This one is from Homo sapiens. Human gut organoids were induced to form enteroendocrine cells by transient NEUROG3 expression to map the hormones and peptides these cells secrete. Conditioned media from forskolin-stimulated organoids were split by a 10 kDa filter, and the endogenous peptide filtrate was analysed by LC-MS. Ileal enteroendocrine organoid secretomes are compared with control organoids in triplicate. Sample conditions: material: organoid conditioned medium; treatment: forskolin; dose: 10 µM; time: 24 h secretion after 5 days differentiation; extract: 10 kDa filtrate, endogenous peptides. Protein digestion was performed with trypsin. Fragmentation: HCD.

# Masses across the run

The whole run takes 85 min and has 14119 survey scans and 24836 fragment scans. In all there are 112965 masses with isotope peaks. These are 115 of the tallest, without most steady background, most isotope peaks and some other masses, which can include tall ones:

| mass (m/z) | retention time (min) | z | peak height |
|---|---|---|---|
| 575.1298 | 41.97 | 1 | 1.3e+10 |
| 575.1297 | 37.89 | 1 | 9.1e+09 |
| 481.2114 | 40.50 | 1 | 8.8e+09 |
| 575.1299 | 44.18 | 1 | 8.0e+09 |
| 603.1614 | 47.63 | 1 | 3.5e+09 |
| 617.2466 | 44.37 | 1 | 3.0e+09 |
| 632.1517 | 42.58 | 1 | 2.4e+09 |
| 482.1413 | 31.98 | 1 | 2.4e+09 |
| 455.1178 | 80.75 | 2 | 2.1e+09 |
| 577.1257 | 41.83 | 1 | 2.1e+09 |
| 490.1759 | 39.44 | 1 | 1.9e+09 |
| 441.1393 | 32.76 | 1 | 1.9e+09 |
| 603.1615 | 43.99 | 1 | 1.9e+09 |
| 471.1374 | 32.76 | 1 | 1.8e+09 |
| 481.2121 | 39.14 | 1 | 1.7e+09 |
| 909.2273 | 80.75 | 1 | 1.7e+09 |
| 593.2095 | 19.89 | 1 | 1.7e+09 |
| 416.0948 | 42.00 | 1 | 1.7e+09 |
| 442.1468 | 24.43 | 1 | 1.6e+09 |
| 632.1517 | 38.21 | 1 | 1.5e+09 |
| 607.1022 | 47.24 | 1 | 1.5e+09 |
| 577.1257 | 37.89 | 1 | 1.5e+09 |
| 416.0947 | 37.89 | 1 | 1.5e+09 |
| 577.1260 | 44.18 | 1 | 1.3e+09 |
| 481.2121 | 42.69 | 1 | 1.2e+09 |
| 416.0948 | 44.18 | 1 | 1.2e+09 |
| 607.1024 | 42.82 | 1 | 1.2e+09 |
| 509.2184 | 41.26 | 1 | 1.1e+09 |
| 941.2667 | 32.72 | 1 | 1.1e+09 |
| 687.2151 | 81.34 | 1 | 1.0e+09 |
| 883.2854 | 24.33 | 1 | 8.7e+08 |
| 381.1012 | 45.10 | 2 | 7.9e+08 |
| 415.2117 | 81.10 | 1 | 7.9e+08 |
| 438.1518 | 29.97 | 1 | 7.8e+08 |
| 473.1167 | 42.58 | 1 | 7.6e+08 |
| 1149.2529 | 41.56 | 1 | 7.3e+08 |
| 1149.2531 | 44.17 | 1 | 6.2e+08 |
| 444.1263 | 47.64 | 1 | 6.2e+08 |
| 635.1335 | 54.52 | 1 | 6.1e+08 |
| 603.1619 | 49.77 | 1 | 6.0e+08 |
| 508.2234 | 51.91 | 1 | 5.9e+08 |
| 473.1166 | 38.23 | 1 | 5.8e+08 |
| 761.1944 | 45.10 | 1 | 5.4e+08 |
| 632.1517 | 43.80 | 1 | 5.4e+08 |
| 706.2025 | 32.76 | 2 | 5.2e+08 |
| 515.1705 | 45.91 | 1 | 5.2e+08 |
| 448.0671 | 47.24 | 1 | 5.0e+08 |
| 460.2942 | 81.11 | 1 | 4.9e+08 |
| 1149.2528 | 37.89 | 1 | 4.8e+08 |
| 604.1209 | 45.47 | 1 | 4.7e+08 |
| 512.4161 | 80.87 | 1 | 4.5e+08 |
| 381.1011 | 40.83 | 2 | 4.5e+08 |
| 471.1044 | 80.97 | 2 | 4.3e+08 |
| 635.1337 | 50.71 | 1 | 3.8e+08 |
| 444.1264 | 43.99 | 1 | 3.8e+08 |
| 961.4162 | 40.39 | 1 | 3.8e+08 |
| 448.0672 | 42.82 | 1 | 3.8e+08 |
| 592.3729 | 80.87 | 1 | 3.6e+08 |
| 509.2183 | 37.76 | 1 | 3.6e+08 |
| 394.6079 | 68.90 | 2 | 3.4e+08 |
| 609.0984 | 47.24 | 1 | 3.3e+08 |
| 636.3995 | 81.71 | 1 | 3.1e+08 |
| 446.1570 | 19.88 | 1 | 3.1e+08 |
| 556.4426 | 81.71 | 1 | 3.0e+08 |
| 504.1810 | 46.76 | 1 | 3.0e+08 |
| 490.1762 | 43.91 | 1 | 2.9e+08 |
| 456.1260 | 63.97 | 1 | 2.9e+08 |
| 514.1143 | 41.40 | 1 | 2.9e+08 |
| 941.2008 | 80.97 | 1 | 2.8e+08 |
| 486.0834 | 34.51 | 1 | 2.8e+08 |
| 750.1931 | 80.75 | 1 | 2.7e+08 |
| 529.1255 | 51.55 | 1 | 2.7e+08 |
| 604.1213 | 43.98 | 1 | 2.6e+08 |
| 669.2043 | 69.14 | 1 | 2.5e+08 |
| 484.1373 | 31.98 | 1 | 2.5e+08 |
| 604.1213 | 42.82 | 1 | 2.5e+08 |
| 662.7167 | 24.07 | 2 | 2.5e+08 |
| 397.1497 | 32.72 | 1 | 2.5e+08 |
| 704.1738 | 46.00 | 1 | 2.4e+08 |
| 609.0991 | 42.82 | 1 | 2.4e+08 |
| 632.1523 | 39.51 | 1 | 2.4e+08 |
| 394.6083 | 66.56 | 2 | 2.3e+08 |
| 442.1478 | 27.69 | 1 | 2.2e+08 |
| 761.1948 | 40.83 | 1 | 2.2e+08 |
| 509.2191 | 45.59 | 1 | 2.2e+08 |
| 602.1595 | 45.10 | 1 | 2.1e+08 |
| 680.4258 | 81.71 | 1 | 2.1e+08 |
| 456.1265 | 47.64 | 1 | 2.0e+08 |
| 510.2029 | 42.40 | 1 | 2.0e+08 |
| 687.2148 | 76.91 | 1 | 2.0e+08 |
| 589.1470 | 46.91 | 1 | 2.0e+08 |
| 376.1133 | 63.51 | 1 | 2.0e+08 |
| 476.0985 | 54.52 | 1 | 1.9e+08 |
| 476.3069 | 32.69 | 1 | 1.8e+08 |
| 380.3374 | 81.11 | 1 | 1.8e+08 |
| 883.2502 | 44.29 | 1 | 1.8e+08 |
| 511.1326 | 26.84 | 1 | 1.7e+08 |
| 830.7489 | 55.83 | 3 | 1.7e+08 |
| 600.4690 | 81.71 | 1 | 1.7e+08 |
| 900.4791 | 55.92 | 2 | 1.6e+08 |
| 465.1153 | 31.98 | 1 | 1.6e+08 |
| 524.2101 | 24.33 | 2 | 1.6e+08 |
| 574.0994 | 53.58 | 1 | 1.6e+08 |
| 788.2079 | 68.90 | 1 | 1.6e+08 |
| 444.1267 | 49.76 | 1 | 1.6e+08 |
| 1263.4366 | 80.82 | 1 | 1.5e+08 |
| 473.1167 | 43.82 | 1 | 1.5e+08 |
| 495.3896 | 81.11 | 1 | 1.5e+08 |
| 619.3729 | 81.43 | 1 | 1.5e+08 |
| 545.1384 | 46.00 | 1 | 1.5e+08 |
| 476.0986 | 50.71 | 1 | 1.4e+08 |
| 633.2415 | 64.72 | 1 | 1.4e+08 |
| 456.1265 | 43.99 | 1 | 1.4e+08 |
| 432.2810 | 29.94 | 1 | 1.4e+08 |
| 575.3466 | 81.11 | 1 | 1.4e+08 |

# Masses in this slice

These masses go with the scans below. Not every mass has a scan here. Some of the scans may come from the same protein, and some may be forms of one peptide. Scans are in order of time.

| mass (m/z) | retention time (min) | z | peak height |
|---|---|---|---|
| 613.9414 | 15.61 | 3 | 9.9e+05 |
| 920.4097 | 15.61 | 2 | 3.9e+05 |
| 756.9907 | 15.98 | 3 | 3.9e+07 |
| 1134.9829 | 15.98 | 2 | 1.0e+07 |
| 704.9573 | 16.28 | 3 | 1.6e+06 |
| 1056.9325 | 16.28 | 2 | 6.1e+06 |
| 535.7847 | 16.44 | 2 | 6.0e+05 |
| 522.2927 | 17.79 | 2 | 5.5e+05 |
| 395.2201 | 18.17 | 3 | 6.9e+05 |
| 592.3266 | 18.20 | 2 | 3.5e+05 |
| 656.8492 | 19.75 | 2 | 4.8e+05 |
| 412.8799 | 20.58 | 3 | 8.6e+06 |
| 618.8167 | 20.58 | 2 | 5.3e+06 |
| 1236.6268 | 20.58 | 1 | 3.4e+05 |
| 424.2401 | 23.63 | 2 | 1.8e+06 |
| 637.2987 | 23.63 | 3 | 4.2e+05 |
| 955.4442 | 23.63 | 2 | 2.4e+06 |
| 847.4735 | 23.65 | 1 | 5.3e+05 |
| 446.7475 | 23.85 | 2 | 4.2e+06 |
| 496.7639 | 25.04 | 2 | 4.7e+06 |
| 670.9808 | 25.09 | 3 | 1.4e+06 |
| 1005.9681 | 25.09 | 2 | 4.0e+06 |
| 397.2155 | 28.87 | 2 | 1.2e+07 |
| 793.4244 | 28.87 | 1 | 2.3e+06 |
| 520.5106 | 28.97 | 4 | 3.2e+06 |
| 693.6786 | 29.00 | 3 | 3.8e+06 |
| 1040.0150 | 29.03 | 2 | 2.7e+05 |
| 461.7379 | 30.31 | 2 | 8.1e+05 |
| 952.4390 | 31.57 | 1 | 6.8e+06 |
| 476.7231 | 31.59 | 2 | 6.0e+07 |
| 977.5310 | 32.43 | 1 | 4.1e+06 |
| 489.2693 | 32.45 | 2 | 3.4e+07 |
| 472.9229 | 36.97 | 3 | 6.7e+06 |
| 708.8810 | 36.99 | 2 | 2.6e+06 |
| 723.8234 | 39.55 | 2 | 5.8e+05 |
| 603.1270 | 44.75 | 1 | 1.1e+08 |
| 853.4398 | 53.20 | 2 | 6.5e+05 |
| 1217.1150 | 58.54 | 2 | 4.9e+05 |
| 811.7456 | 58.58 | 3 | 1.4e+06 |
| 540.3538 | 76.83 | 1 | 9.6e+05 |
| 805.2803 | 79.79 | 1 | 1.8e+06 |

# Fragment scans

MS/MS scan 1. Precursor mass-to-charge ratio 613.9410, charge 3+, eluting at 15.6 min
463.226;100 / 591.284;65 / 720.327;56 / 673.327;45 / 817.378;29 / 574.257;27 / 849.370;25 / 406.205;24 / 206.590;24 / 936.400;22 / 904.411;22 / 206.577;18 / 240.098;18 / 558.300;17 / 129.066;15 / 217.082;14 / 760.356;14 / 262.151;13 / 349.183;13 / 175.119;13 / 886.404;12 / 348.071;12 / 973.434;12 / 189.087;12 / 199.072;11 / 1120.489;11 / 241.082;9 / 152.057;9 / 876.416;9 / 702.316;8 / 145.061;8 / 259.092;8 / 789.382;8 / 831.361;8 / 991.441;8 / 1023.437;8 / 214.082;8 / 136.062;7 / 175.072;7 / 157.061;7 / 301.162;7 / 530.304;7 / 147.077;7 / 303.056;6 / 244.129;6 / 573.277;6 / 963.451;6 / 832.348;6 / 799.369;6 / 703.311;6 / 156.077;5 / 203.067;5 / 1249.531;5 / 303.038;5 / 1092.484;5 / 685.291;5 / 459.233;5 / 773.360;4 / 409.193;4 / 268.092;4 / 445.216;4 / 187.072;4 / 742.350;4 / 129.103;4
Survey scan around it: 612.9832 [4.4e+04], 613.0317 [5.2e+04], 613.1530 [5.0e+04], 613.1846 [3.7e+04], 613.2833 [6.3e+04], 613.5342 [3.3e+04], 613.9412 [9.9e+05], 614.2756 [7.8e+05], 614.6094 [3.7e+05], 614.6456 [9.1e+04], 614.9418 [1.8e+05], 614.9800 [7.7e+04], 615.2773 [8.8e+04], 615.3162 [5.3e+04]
What it could be:
1) GSRASVDSGSSEEQGGSSR (confidence 99%)
Protein: Polymeric immunoglobulin receptor (PIGR, P01833)
Annotation:
ion	m/z
y5	463.226
y6	591.284
y7	720.327
b7	673.327
b9	817.378
y6-NH3	574.257
y8	849.370
y4	406.205
y9	936.400
b10	904.411
b6	558.300
int(SE)	217.082
b8	760.356
y2	262.151
y3	349.183
y1	175.119
b10-H2O	886.404
b11-H2O	973.434
int(SE-CO)	189.087
int(SE-H2O)	199.072
b12	1120.489
int(EE-H2O)	241.082
a10	876.416
y7-H2O	702.316
b2	145.061
int(EE)	259.092
a9	789.382
y8-H2O	831.361
b11	991.441
y10	1023.437
int(SS)	175.072
int(SS-H2O)	157.061
b3	301.162
a6	530.304
int(SS-CO)	147.077
y6-H2O	573.277
a11	963.451
y8-NH3	832.348
b9-H2O	799.369
int(DS)	203.067
b13	1249.531
a12	1092.484
b5	459.233
b9++	409.193
y5-H2O	445.216
b8-H2O	742.350

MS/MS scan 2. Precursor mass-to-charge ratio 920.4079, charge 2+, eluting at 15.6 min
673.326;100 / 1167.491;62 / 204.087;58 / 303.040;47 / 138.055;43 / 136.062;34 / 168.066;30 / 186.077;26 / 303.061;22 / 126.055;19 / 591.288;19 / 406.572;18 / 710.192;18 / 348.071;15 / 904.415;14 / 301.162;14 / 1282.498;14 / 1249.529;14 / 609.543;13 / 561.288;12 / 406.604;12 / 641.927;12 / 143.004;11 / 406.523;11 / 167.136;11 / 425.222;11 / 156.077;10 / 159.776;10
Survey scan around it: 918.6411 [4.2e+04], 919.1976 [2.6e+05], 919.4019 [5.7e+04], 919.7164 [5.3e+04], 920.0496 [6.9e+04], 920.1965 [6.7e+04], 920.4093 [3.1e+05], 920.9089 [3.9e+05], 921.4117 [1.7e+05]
The same neutral mass as scan 1, in a different charge state and at about the same time. Recurring here: scan 1's b3, b7, b10, b13 and y6.
What it could be:
1) GSRASVDSGSSEEQGGSSR (confidence 90%)
Protein: Polymeric immunoglobulin receptor (PIGR, P01833)
Annotation:
ion	m/z
b7	673.326
y12	1167.491
y6	591.288
b10	904.415
b3	301.162
y13	1282.498
b13	1249.529

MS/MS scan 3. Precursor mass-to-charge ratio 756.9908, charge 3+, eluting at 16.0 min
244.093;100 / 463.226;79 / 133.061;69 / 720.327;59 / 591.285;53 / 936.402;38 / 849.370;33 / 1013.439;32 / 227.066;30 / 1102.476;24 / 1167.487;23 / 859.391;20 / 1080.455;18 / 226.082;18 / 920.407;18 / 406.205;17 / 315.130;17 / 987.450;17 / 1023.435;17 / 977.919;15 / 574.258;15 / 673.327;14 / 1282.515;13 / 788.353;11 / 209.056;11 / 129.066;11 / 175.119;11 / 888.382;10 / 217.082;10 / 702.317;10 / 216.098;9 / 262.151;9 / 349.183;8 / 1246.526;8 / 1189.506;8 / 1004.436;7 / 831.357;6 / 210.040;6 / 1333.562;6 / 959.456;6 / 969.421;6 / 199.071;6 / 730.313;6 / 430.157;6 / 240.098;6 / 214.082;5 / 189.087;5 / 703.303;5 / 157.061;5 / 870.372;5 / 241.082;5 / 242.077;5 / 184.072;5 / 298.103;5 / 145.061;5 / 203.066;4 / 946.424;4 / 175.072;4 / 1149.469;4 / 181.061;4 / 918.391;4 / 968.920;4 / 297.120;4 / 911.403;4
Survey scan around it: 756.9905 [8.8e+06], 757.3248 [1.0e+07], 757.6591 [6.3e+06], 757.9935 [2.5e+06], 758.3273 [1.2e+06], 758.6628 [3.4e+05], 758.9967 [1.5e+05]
Relative to scan 2, this peptide measures about 429.15 Da heavier. Shared peaks include scan 2's y6, y12 and y13. Shifted by that mass: scan 2's b3 to 730.313 (b7 here), b7 to 1102.476 (b11 here), b10 to 1333.562 (b14 here).
What it could be:
1) DQADGSRASVDSGSSEEQGGSSR (confidence 99%)
Protein: Polymeric immunoglobulin receptor (PIGR, P01833)
Annotation:
ion	m/z
b2	244.093
y5	463.226
y7	720.327
y6	591.285
y9	936.402
y8	849.370
y21++	1013.439
b2-NH3	227.066
b11	1102.476
y12	1167.487
y11	1080.455
b2-H2O	226.082
y19++	920.407
y4	406.205
b3	315.130
b10	987.450
y10	1023.435
y20++	977.919
y6-NH3	574.258
y13	1282.515
y1	175.119
b9	888.382
int(SE)	217.082
y7-H2O	702.317
a2	216.098
y2	262.151
y3	349.183
b13	1246.526
b12	1189.506
y21-H2O++	1004.436
y8-H2O	831.357
b14	1333.562
a10	959.456
y20-H2O++ iso1	969.421
int(SE-H2O)	199.071
b7	730.313
b4	430.157
int(SE-CO)	189.087
y7-NH3	703.303
int(SS-H2O)	157.061
b9-H2O	870.372
b3-NH3	298.103
int(GS)	145.061
int(DS)	203.066
int(SS)	175.072
y12-H2O	1149.469
y9-H2O	918.391
y20-H2O++	968.920
b3-H2O	297.120
y19-H2O++	911.403

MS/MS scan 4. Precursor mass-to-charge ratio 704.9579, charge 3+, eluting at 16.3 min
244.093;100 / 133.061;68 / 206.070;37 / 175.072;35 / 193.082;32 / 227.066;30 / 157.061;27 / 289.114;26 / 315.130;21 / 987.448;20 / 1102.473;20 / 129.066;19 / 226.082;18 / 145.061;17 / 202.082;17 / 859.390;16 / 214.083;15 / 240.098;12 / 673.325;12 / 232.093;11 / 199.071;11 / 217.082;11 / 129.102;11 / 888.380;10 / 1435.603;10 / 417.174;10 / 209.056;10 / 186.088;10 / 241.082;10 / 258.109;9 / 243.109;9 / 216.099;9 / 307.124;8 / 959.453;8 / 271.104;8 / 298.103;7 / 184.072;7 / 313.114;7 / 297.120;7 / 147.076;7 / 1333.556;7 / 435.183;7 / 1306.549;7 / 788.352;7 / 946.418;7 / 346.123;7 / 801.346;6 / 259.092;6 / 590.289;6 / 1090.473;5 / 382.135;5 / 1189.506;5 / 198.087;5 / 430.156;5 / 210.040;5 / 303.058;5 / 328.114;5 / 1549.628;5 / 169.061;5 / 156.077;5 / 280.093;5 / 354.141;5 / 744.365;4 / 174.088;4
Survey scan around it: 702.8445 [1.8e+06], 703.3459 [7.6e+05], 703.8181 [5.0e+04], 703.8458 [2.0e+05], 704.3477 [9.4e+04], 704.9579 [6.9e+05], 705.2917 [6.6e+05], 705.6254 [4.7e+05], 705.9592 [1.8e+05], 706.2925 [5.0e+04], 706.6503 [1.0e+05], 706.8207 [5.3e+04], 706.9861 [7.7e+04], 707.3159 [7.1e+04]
Compared with scan 3, this peptide measures about 156.10 Da lighter. Shared peaks include that scan's b2, b3, b4, b9, b10, b11, b12 and b14. Moved by the same mass: scan 3's y3 to 193.082 (y2 here), y5 to 307.124 (y4 here), y6 to 435.183 (y5 here).
What it could be:
1) DQADGSRASVDSGSSEEQGGSS (confidence 99%)
Protein: Polymeric immunoglobulin receptor (PIGR, P01833)
Annotation:
ion	m/z
b2	244.093
y2-H2O	175.072
y2	193.082
b2-NH3	227.066
y4-H2O	289.114
b3	315.130
b10	987.448
b11	1102.473
b2-H2O	226.082
int(GS)	145.061
int(GGS)	202.082
int(EQ-H2O)	240.098
y3-H2O	232.093
int(SE-H2O)	199.071
int(SE)	217.082
b9	888.380
y5-H2O	417.174
int(QG)	186.088
int(EE-H2O)	241.082
int(EQ)	258.109
int(QGG)	243.109
a2	216.099
y4	307.124
a10	959.453
b3-NH3	298.103
int(GGS-H2O)	184.072
b3-H2O	297.120
b14	1333.556
y5	435.183
int(SEE)	346.123
b8	801.346
int(EE)	259.092
b12	1189.506
b4	430.156
int(SEE-H2O)	328.114
b16	1549.628

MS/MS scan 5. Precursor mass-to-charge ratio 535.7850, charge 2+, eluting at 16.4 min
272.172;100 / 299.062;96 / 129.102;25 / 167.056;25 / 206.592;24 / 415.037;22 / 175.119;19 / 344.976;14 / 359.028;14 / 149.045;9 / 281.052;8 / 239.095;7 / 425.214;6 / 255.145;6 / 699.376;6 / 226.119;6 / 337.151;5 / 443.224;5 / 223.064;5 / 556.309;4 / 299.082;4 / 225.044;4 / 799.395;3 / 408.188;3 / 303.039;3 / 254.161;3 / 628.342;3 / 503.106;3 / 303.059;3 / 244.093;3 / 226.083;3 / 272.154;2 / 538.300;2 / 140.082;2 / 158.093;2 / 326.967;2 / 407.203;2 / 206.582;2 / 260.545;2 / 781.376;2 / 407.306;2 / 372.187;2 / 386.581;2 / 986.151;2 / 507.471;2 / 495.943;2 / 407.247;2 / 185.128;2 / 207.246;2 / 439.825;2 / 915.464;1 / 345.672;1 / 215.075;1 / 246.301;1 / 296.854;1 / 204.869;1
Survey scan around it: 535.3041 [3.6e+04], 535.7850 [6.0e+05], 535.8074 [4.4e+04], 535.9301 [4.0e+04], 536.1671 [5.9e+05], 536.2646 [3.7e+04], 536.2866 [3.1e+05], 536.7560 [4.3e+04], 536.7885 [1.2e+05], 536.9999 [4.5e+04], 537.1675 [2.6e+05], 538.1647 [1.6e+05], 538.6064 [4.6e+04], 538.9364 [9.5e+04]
What it could be:
1) ENKAIQDPR (confidence 99%)
Protein: Polymeric immunoglobulin receptor (PIGR, P01833)
Annotation:
ion	m/z
y2	272.172
y1	175.119
b4-H2O	425.214
y2-NH3	255.145
y6	699.376
b4	443.224
b5	556.309
b7	799.395
y2-H2O	254.161
y5	628.342
b2	244.093
b2-H2O	226.083
b5-H2O	538.300
y1-NH3	158.093
b3	372.187

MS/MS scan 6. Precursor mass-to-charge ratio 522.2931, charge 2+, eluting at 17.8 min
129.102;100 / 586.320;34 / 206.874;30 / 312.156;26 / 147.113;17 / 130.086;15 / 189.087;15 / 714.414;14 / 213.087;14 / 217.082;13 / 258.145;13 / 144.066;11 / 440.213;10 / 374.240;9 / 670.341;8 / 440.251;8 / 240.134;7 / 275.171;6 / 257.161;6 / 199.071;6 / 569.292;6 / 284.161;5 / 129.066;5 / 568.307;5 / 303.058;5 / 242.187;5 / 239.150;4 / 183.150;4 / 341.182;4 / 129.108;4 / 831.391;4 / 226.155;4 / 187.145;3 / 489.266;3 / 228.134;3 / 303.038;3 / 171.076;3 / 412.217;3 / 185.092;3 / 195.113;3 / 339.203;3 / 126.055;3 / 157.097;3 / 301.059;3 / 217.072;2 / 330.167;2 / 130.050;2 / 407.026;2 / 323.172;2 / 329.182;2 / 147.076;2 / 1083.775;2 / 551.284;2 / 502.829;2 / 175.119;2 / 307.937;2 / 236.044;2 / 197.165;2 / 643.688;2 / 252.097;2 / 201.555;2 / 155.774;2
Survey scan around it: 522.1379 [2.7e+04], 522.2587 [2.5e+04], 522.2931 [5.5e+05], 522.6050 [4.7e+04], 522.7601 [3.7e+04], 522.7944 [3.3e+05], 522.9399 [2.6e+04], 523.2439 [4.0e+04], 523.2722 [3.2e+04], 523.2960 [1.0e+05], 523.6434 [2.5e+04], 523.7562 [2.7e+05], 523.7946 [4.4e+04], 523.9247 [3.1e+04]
What it could be:
1) DTIKPDVQK (confidence 99%)
Protein: Peroxiredoxin-1 (PRDX1, Q06830)
Annotation:
ion	m/z
y1-H2O	129.102
y5	586.320
b3-H2O	312.156
y1	147.113
y1-NH3	130.086
a2	189.087
y6	714.414
int(PD)	213.087
b2	217.082
y2-NH3	258.145
int(PDVQ)	440.213
y3	374.240
b6	670.341
b4-H2O	440.251
y2	275.171
y2-H2O	257.161
b2-H2O	199.071
y5-NH3	569.292
y5-H2O	568.307
int(IK)	242.187
int(KPD)	341.182
int(KP)	226.155
y4	489.266
int(VQ)	228.134
int(PD-CO)	185.092
b3	330.167

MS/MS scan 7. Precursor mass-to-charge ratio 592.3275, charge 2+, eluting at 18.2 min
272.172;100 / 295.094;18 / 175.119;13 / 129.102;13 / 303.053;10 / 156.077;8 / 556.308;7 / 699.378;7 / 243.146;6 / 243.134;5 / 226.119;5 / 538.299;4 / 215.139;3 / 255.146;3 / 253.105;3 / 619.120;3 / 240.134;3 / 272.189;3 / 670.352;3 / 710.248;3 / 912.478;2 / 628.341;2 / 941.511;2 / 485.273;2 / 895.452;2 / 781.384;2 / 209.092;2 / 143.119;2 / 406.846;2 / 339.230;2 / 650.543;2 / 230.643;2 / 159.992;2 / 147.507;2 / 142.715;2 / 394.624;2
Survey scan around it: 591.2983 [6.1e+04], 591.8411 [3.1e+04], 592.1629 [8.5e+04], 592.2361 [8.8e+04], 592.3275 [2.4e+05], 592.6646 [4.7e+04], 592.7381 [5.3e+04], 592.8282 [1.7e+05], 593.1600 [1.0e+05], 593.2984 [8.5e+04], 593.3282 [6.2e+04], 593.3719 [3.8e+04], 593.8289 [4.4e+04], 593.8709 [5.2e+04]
Relative to scan 5, this peptide measures about 113.09 Da heavier. Recurring here: that scan's y1, y2, y5 and y6. Shifted by that mass: that scan's b3 to 485.273 (b4 here), b4 to 556.308 (b5 here), b7 to 912.478 (b8 here).
What it could be:
1) IENKAIQDPR (confidence 99%)
Protein: Polymeric immunoglobulin receptor (PIGR, P01833)
Annotation:
ion	m/z
y2	272.172
y1	175.119
b5	556.308
y6	699.378
int(NK)	243.146
b2	243.134
b5-H2O	538.299
a2	215.139
y2-NH3	255.146
b8	912.478
y5	628.341
y8	941.511
b4	485.273
b8-NH3	895.452

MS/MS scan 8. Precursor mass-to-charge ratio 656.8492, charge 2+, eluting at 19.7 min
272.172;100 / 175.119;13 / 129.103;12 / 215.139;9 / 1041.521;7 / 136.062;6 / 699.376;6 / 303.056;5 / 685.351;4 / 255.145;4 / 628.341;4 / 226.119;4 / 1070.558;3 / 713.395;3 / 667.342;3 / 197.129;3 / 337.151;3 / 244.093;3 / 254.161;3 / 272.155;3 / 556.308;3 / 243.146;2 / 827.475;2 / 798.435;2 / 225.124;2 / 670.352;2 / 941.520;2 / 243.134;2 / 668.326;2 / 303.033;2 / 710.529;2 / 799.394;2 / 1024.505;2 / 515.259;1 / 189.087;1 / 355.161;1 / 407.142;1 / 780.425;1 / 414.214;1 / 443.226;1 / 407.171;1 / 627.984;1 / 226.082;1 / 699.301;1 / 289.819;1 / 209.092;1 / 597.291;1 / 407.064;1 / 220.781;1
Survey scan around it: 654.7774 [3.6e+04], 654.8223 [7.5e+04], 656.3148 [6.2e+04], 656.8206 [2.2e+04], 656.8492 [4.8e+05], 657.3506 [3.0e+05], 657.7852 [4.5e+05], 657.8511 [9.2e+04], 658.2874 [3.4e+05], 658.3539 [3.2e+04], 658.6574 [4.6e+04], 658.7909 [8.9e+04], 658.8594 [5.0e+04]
Against scan 7, the neutral mass is about 129.04 Da heavier. Shared peaks include scan 7's y1, y2, y5, y6 and y8. Moved by the same mass: scan 7's b5 to 685.351 (b6 here), b8 to 1041.521 (b9 here).
What it could be:
1) EIENKAIQDPR (confidence 99%)
Protein: Polymeric immunoglobulin receptor (PIGR, P01833)
Annotation:
ion	m/z
y2	272.172
y1	175.119
a2	215.139
b9	1041.521
y6	699.376
b6	685.351
y2-NH3	255.145
y5	628.341
y9	1070.558
b6-H2O	667.342
int(EN)	244.093
y2-H2O	254.161
int(NK)	243.146
y7	827.475
b7	798.435
b2-H2O	225.124
y8	941.520
b2	243.134
b6-NH3	668.326
y4	515.259
b7-H2O	780.425
int(ENKA)	443.226
int(EN-H2O)	226.082
b5-NH3	597.291

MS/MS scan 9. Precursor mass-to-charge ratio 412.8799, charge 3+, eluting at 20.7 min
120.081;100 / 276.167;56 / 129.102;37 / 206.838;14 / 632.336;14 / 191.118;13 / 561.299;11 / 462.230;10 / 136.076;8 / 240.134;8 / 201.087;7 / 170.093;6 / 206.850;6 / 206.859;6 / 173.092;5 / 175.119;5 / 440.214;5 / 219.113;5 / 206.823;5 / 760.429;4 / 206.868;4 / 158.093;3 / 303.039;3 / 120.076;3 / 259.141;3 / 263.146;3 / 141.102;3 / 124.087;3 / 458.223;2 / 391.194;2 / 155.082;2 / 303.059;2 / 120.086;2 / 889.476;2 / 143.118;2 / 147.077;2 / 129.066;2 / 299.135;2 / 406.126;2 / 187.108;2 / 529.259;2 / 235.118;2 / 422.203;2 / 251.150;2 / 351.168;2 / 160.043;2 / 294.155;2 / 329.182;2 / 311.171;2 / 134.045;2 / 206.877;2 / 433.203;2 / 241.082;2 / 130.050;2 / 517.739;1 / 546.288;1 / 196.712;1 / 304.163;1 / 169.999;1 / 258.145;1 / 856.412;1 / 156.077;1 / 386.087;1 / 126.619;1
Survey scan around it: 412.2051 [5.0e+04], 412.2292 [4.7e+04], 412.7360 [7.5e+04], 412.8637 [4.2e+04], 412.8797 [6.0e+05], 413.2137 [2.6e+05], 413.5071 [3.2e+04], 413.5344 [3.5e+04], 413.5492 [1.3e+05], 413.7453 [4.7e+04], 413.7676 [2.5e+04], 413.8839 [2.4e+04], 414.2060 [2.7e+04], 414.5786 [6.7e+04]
What it could be:
1) FAEEKAVADTR (confidence 99%)
Protein: Polymeric immunoglobulin receptor (PIGR, P01833)
Annotation:
ion	m/z
imm(F)	120.081
y2	276.167
y6	632.336
a2	191.118
y5	561.299
y4	462.230
int(EK-H2O)	240.134
int(AE)	201.087
int(AE-CO)	173.092
y1	175.119
b2	219.113
y7	760.429
y1-NH3	158.093
y2-NH3	259.141
int(AEEK)	458.223
y3	391.194
y8	889.476
int(EKA)	329.182
int(EKA-H2O)	311.171
int(EK)	258.145

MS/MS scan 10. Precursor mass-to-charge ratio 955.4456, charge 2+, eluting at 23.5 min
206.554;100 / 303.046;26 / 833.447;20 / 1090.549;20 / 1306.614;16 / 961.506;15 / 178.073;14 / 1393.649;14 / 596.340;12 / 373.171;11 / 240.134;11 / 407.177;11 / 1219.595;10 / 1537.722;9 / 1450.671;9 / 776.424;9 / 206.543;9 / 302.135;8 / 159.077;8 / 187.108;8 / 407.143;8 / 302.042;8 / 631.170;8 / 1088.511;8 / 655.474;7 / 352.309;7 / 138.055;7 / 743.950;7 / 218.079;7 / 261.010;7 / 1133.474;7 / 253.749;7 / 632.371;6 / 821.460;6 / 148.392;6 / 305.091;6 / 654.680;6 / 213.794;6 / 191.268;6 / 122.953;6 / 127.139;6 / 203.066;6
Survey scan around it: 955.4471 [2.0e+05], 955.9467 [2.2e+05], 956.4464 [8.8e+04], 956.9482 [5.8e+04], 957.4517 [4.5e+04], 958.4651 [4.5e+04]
What it could be:
1) ASVDSGSSEEQGGSSRALVS (confidence 99%)
Protein: Polymeric immunoglobulin receptor (PIGR, P01833)
Annotation:
ion	m/z
y9	833.447
y11	1090.549
y13	1306.614
y10	961.506
y14	1393.649
b4	373.171
b3-H2O	240.134
y12	1219.595
y16	1537.722
y15	1450.671
y8	776.424
int(SVD)	302.135
b2	159.077
y2-H2O	187.108
y6	632.371

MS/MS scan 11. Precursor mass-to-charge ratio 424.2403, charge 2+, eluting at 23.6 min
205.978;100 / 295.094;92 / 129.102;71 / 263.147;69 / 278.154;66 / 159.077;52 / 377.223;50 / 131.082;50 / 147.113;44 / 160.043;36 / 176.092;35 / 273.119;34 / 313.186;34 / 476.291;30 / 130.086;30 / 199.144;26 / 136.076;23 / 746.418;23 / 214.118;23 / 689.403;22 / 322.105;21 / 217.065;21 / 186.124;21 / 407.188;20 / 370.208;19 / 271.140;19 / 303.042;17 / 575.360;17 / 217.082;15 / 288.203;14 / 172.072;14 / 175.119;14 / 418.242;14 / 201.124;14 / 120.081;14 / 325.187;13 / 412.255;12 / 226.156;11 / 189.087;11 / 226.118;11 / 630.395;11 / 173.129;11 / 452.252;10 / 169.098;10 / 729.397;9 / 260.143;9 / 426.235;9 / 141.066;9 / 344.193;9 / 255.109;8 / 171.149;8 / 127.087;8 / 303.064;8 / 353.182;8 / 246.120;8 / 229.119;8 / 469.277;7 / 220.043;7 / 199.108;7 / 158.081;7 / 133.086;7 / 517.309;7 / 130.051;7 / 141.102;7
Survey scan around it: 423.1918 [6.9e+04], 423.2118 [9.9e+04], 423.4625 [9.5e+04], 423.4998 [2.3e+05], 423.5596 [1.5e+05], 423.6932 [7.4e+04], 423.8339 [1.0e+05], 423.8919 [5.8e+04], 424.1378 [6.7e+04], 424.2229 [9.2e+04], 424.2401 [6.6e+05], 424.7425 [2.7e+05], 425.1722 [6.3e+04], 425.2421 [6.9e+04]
What it could be:
1) TGNVVVMK (confidence 99%)
Protein: Aldehyde dehydrogenase, mitochondrial (ALDH2, P05091)
Annotation:
ion	m/z
y1-H2O	129.102
y2	278.154
b2	159.077
y3	377.223
a2	131.082
y1	147.113
b3	273.119
int(NVV)	313.186
y4	476.291
y1-NH3	130.086
y7	746.418
y6	689.403
int(GNVV)	370.208
int(GNV)	271.140
y5	575.360
int(NVVV)	412.255
y7-NH3	729.397
y2-H2O	260.143
b2-H2O	141.066
b3-H2O	255.109

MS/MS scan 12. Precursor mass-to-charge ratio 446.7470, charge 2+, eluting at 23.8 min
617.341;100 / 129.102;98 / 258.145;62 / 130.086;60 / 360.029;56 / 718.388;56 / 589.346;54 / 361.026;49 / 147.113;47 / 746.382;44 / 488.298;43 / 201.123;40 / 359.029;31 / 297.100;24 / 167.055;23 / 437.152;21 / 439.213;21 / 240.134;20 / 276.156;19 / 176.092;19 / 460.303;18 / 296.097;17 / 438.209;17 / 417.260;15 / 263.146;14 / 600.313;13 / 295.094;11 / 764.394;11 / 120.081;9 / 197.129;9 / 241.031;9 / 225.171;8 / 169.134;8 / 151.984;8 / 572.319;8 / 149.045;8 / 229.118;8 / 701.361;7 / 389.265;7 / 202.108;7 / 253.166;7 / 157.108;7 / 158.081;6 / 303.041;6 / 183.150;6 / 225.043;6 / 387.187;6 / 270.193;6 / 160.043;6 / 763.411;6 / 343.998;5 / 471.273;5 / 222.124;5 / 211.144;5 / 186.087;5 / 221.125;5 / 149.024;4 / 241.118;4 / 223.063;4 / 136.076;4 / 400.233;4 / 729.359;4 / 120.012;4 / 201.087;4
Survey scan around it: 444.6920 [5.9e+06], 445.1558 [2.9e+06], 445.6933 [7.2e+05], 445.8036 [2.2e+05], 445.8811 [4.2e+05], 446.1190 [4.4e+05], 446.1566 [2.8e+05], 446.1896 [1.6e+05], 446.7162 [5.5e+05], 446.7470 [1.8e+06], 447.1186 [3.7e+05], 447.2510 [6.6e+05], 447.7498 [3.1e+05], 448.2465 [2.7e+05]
What it could be:
1) RLFAEEK (confidence 90%)
Protein: Polymeric immunoglobulin receptor (PIGR, P01833)
Annotation:
ion	m/z
b5	617.341
y1-H2O	129.102
y2-H2O	258.145
y1-NH3	130.086
a6	718.388
a5	589.346
y1	147.113
b6	746.382
b4	488.298
y2	276.156
a4	460.303
b3	417.260
b5-NH3	600.313
imm(F)	120.081
a3	389.265
b2-NH3	253.166
y3-H2O	387.187
b2	270.193
b4-NH3	471.273
b3-NH3	400.233
b6-NH3	729.359
int(AE)	201.087

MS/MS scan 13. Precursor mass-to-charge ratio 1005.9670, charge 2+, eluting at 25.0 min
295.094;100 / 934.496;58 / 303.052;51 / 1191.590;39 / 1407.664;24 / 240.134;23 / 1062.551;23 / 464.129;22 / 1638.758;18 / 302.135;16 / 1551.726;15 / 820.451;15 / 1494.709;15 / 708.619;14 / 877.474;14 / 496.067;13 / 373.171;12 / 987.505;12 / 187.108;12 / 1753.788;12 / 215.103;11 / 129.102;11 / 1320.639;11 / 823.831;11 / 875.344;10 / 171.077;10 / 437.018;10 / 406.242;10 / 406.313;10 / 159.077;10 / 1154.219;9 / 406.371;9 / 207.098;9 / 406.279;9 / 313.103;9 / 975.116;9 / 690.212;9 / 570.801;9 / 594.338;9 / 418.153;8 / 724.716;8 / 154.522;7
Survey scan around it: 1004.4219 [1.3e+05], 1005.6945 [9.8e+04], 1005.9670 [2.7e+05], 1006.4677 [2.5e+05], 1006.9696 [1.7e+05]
Relative to scan 10, this peptide measures about 101.04 Da heavier. Shared peaks include that scan's b2 and b4. Shifted by that mass: scan 10's y8 to 877.474 (y9 here), y9 to 934.496 (y10 here), y10 to 1062.551 (y11 here), y11 to 1191.590 (y12 here), y12 to 1320.639 (y13 here).
What it could be:
1) ASVDSGSSEEQGGSSRALVST (confidence 99%)
Protein: Polymeric immunoglobulin receptor (PIGR, P01833)
Annotation:
ion	m/z
y10	934.496
y12	1191.590
y14	1407.664
b3-H2O	240.134
y11	1062.551
y17	1638.758
int(SVD)	302.135
y16	1551.726
y8	820.451
y15	1494.709
y9	877.474
b4	373.171
int(SV)	187.108
y18	1753.788
int(VD)	215.103
y13	1320.639
b2	159.077
y2	207.098

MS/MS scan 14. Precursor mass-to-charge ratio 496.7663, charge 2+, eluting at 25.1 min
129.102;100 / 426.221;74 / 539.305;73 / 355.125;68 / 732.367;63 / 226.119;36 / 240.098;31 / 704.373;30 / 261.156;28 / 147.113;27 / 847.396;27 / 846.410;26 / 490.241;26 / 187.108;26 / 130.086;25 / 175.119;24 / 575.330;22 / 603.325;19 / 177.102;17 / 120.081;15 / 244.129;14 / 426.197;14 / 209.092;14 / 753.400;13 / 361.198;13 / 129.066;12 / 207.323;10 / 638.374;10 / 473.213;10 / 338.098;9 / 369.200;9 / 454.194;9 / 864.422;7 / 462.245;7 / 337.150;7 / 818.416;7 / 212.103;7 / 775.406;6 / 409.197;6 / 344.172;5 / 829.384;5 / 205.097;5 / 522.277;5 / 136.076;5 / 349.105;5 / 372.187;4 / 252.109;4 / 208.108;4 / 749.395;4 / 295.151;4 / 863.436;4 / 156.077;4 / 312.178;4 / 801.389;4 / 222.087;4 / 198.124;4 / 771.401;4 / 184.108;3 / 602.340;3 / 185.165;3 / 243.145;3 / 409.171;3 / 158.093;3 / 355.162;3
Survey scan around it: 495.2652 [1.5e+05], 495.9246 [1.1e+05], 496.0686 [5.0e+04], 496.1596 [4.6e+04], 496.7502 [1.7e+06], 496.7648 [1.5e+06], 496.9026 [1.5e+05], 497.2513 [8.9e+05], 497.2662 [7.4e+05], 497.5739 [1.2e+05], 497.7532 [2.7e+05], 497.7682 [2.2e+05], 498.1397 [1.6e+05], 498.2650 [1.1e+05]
What it could be:
1) GFREIENK (confidence 90%)
Protein: Polymeric immunoglobulin receptor (PIGR, P01833)
Annotation:
ion	m/z
y1-H2O	129.102
b6	732.367
a6	704.373
y2	261.156
y1	147.113
b7	846.410
b4	490.241
y1-NH3	130.086
a5	575.330
b5	603.325
a2	177.102
imm(F)	120.081
y2-NH3	244.129
b3	361.198
b4-NH3	473.213
a4	462.245
a7	818.416
b3-NH3	344.172
b7-NH3	829.384
b2	205.097
y3-H2O	372.187
y6-NH3	771.401
y2-H2O	243.145

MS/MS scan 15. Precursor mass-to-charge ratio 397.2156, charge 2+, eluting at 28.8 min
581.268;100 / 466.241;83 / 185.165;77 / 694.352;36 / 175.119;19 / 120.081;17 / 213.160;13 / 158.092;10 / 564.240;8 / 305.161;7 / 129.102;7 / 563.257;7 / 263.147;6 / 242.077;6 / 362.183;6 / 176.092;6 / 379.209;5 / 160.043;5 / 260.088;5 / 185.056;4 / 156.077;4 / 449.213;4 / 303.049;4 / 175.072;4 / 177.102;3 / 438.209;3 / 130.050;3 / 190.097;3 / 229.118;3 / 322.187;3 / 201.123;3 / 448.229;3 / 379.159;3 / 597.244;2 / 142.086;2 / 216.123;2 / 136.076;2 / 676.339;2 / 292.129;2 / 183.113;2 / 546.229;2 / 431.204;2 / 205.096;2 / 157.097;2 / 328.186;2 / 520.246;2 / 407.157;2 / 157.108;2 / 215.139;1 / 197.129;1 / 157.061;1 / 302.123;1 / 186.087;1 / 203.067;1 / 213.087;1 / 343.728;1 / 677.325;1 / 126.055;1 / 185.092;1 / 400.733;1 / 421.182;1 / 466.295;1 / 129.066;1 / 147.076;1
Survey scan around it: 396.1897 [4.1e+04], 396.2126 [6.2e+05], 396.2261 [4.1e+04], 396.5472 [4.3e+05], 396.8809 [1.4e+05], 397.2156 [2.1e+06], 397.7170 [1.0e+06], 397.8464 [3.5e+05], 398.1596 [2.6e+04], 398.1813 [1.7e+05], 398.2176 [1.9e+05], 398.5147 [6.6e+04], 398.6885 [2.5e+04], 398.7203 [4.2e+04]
What it could be:
1) VLDSGFR (confidence 99%)
Protein: Polymeric immunoglobulin receptor (PIGR, P01833)
Annotation:
ion	m/z
y5	581.268
y4	466.241
a2	185.165
y6	694.352
y1	175.119
imm(F)	120.081
b2	213.160
y1-NH3	158.092
y5-NH3	564.240
y2-NH3	305.161
y5-H2O	563.257
int(DSG-H2O)	242.077
y3-NH3	362.183
y3	379.209
int(DSG)	260.088
int(DS-H2O)	185.056
y4-NH3	449.213
int(DS-CO)	175.072
int(GF-CO)	177.102
int(LD)	229.118
y2	322.187
int(LD-CO)	201.123
y4-H2O	448.229
y6-H2O	676.339
int(SGF)	292.129
int(GF)	205.096
b3	328.186
int(DSGF)	407.157
y1-H2O	157.108
int(DS)	203.067
y6-NH3	677.325

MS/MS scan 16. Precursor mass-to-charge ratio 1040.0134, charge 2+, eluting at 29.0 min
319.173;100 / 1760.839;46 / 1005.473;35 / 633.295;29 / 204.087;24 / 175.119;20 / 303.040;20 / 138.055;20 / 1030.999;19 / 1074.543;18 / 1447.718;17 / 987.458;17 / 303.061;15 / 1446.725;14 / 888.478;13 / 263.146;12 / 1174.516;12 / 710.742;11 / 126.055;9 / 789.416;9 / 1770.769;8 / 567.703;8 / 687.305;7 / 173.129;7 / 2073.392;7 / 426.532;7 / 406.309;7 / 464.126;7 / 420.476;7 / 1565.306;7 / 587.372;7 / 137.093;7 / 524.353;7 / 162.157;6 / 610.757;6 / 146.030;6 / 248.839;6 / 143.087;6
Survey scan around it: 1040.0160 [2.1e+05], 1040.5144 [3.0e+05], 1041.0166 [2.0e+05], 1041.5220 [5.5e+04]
What it could be:
1) LFAEEKAVADTRDQADGSR (confidence 90%)
Protein: Polymeric immunoglobulin receptor (PIGR, P01833)
Annotation:
ion	m/z
y3	319.173
b16	1760.839
y9	1005.473
y6	633.295
y1	175.119
precursor-H2O++	1030.999
b10	1074.543
b13 iso1	1447.718
y9-H2O	987.458
b13	1446.725
b8	888.478
y11-NH3	1174.516
b7	789.416

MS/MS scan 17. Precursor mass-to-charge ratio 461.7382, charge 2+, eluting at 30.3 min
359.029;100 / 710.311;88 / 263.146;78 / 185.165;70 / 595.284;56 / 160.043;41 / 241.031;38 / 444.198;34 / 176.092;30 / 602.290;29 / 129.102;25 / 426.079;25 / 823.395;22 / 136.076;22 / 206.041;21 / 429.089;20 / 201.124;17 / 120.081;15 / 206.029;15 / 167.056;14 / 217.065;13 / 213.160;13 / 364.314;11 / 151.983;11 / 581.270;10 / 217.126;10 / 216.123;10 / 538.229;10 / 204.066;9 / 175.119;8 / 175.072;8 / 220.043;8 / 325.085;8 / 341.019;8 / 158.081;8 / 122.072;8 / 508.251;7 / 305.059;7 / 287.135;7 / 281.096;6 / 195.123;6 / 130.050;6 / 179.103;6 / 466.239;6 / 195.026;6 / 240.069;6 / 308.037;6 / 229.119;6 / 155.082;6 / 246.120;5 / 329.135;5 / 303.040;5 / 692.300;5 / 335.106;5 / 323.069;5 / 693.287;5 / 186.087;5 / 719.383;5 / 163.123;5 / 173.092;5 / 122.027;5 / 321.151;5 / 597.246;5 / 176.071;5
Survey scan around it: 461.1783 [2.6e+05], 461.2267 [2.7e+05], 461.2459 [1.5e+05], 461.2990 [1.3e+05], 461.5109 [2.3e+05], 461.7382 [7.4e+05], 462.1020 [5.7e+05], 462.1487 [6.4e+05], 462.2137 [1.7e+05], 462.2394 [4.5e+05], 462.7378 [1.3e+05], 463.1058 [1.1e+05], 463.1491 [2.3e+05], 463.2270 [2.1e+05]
Relative to scan 15, the neutral mass is about 129.05 Da heavier. The peaks in common include that scan's b2. Moved by the same mass: scan 15's y3 to 508.251 (y4 here), y4 to 595.284 (y5 here), y5 to 710.311 (y6 here), y6 to 823.395 (y7 here).
What it could be:
1) VLDSGFRE (confidence 99%)
Protein: Polymeric immunoglobulin receptor (PIGR, P01833)
Annotation:
ion	m/z
y6	710.311
a2	185.165
y5	595.284
y7	823.395
imm(F)	120.081
b2	213.160
y4	508.251
y2-NH3	287.135
y1-H2O	130.050
y6-H2O	692.300
y6-NH3	693.287

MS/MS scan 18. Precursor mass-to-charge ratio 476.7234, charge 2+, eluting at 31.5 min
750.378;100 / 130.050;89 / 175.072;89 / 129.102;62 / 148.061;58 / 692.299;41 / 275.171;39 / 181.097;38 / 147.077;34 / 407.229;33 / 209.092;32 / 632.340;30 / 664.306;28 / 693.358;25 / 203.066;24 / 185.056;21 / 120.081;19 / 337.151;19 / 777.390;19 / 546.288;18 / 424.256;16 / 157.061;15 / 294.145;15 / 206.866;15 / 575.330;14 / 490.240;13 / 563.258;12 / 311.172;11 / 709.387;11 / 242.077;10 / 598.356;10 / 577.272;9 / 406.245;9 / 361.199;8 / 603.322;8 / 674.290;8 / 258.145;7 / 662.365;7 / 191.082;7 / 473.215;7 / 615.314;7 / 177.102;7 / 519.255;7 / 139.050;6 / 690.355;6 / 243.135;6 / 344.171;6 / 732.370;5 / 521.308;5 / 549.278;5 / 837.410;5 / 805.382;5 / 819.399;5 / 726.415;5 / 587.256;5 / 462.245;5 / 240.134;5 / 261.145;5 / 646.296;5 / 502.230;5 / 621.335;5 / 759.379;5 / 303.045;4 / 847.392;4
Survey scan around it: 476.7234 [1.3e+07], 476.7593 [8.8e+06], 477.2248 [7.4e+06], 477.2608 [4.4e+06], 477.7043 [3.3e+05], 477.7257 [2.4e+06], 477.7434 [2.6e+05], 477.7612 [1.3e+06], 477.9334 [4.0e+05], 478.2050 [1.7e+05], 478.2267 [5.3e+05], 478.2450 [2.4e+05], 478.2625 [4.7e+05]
What it could be:
1) DYQRELE (confidence 98%)
Protein: Myosin-10 (MYH10, P35580)
Annotation:
ion	m/z
y1-H2O	130.050
y1	148.061
b5	692.299
a5	664.306
a6	777.390
y4	546.288
b4	563.258
int(YQRE)	577.272
b5-H2O	674.290
y2-H2O	243.135
y6	837.410
b6	805.382
y6-H2O	819.399
y2	261.145

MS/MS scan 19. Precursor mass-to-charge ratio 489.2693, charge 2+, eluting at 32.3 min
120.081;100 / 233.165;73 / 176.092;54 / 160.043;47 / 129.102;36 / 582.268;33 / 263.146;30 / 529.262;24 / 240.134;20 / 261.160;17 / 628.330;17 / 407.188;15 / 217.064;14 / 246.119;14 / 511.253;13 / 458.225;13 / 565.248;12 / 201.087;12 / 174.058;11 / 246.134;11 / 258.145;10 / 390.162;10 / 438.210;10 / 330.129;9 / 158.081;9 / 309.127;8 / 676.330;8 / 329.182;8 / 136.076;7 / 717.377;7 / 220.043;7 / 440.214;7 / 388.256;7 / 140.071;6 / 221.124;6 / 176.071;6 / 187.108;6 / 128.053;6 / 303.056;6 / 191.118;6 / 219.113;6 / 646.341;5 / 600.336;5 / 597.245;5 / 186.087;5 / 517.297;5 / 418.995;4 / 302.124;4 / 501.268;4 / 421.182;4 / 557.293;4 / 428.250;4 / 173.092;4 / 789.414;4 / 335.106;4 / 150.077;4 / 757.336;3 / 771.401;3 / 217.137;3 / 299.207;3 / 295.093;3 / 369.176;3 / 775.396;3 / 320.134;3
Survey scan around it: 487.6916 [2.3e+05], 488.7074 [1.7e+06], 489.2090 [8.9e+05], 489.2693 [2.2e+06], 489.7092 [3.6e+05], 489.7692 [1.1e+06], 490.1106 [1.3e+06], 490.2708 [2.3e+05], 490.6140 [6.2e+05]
What it could be:
1) LFAEEKAVA (confidence 85%)
2) anything else (confidence 15%)
Protein: Polymeric immunoglobulin receptor (PIGR, P01833)
Annotation:
ion	m/z
imm(F)	120.081
a2	233.165
b2	261.160
y6-H2O	628.330
int(AEEK)	458.225
int(AEE)	330.129
int(EKA)	329.182
y7	717.377
y4	388.256
y6	646.341
y5	517.297
int(EKAV)	428.250
b7	789.414
b7-H2O	771.401
int(KAV)	299.207

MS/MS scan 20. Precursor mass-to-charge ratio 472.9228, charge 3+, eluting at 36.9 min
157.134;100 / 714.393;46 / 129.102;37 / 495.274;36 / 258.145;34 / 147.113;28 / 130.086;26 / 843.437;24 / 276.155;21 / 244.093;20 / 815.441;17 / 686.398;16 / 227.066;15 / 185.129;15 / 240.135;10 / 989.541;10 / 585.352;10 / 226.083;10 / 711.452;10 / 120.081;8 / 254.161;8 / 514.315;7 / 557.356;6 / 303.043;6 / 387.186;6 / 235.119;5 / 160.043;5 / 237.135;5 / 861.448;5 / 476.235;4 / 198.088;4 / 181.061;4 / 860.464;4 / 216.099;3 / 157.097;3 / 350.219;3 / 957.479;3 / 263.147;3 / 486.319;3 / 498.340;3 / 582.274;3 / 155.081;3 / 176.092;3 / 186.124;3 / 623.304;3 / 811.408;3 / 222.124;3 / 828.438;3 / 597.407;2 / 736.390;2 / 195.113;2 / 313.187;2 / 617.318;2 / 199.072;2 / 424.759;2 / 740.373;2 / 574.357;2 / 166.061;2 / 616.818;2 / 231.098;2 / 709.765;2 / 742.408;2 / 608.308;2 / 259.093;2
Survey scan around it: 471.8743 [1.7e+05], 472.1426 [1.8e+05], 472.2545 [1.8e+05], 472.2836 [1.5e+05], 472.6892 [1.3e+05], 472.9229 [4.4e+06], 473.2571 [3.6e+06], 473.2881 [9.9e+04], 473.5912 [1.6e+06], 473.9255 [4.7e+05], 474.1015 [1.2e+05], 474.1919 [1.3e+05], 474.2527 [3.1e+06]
What it could be:
1) AIQDPRLFAEEK (confidence 99%)
Protein: Polymeric immunoglobulin receptor (PIGR, P01833)
Annotation:
ion	m/z
a2	157.134
int(PRLFAE)	714.393
y1-H2O	129.102
y8++	495.274
y2-H2O	258.145
y1	147.113
y1-NH3	130.086
y2	276.155
int(QD)	244.093
b2	185.129
y8	989.541
int(PRLFA)	585.352
imm(F)	120.081
int(PR)	254.161
int(PRLF)	514.315
y3-H2O	387.186
y4	476.235
int(QD-CO)	216.099
y5	623.304
y6	736.390
b3	313.187
y10++ iso1	617.318
y10++	616.818
int(EE-CO)	231.098
y10-NH3++	608.308
int(EE)	259.093

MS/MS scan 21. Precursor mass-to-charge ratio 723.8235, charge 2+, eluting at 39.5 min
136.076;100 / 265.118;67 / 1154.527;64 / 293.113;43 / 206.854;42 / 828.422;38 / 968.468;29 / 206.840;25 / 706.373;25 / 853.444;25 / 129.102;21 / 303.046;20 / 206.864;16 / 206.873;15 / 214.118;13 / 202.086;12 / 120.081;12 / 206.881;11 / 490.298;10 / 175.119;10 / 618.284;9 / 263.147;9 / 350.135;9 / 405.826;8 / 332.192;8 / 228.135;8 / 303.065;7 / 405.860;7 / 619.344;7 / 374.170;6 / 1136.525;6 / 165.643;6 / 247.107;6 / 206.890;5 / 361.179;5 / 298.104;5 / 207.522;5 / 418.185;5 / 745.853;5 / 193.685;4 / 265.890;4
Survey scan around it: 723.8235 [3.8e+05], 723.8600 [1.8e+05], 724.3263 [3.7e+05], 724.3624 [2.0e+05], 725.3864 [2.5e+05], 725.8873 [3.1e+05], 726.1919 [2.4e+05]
What it could be:
1) YEGEDFSETLTR (confidence 99%)
Protein: Endoplasmic reticulum chaperone BiP (HSPA5, P11021)
Annotation:
ion	m/z
imm(Y)	136.076
a2	265.118
y10	1154.527
b2	293.113
y8	968.468
y6	706.373
y7	853.444
imm(F)	120.081
y4	490.298
y1	175.119
b3	350.135
y5	619.344
y10-H2O	1136.525

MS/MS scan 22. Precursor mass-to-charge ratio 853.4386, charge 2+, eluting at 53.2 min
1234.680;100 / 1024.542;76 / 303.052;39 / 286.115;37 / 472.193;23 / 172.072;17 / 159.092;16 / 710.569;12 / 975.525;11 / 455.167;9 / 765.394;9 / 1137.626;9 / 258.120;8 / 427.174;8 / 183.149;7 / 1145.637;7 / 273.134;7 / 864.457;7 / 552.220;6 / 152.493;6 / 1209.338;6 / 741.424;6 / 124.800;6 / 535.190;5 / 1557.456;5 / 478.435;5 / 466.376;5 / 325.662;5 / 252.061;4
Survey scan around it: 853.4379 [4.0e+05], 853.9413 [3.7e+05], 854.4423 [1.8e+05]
What it could be:
1) NGNWPIPGERIPDVAA (confidence 90%)
Protein: Renin receptor (ATP6AP2, O75787)
Annotation:
ion	m/z
y12	1234.680
y10	1024.542
b3	286.115
b4	472.193
b2	172.072
imm(W)	159.092
b4-NH3	455.167
y11	1137.626
a3	258.120
b5-NH3	552.220
y7	741.424

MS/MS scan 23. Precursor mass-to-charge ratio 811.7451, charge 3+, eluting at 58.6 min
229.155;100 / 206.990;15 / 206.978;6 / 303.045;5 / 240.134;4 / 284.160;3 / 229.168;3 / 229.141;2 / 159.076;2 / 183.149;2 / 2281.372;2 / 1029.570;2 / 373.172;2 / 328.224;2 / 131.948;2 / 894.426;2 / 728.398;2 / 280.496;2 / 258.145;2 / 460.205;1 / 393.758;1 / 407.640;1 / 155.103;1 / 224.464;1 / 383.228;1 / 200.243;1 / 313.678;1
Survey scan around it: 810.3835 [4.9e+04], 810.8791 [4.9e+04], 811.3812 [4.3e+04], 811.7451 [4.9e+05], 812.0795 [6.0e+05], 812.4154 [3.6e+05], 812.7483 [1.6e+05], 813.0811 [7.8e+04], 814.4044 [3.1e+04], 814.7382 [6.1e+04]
What it could be:
1) ASVDSGSSEEQGGSSRALVSTLVPL (confidence 90%)
Protein: Polymeric immunoglobulin receptor (PIGR, P01833)
Annotation:
ion	m/z
y2	229.155
b3-H2O	240.134
b2	159.076
b4	373.172
y3	328.224
b3	258.145
b5	460.205

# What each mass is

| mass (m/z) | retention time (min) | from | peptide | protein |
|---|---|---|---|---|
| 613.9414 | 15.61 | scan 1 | GSRASVDSGSSEEQGGSSR | PIGR |
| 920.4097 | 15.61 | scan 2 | GSRASVDSGSSEEQGGSSR | PIGR |
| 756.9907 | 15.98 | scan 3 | DQADGSRASVDSGSSEEQGGSSR | PIGR |
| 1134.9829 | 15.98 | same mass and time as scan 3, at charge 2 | DQADGSRASVDSGSSEEQGGSSR | PIGR |
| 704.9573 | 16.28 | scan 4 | DQADGSRASVDSGSSEEQGGSS | PIGR |
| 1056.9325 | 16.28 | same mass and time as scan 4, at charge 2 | DQADGSRASVDSGSSEEQGGSS | PIGR |
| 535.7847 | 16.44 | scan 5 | ENKAIQDPR | PIGR |
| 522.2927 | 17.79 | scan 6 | DTIKPDVQK | PRDX1 |
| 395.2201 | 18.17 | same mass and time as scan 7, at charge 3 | IENKAIQDPR | PIGR |
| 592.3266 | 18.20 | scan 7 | IENKAIQDPR | PIGR |
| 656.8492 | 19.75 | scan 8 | EIENKAIQDPR | PIGR |
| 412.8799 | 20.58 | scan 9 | FAEEKAVADTR | PIGR |
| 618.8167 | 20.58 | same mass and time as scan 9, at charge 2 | FAEEKAVADTR | PIGR |
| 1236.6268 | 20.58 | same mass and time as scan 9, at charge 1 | FAEEKAVADTR | PIGR |
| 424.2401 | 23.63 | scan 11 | TGNVVVMK | ALDH2 |
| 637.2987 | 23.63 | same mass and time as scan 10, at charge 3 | ASVDSGSSEEQGGSSRALVS | PIGR |
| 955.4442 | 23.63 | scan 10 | ASVDSGSSEEQGGSSRALVS | PIGR |
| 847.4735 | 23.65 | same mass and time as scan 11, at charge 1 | TGNVVVMK | ALDH2 |
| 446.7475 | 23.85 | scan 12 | RLFAEEK | PIGR |
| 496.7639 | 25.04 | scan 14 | GFREIENK | PIGR |
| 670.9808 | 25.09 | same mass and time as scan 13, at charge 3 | ASVDSGSSEEQGGSSRALVST | PIGR |
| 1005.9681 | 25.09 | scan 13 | ASVDSGSSEEQGGSSRALVST | PIGR |
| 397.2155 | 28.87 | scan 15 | VLDSGFR | PIGR |
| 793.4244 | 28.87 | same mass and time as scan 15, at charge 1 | VLDSGFR | PIGR |
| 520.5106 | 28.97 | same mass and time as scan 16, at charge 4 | LFAEEKAVADTRDQADGSR | PIGR |
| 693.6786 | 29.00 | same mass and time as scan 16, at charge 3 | LFAEEKAVADTRDQADGSR | PIGR |
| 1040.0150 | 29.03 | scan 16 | LFAEEKAVADTRDQADGSR | PIGR |
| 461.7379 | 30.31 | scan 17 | VLDSGFRE | PIGR |
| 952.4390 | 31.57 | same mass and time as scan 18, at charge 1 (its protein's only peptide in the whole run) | DYQRELE | MYH10 (rests on one peptide) |
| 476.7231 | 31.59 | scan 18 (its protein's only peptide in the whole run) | DYQRELE | MYH10 (rests on one peptide) |
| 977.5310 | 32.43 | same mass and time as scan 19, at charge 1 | LFAEEKAVA | PIGR |
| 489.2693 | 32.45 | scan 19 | LFAEEKAVA | PIGR |
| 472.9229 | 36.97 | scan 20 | AIQDPRLFAEEK | PIGR |
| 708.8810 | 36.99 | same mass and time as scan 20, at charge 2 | AIQDPRLFAEEK | PIGR |
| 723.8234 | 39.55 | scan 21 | YEGEDFSETLTR | HSPA5 |
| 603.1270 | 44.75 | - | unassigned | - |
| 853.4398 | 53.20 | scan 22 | NGNWPIPGERIPDVAA | ATP6AP2 |
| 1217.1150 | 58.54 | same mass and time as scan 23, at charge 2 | ASVDSGSSEEQGGSSRALVSTLVPL | PIGR |
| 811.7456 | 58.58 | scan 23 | ASVDSGSSEEQGGSSRALVSTLVPL | PIGR |
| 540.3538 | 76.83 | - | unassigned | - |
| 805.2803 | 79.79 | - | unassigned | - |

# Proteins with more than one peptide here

- Scans 1, 2, 3, 4, 5, 7, 8, 9, 10, 12, 13, 14, 15, 16, 17, 19, 20 and 23: 17 peptides of Polymeric immunoglobulin receptor (PIGR, P01833). These scans cover residues 586-647 of its 764 residues.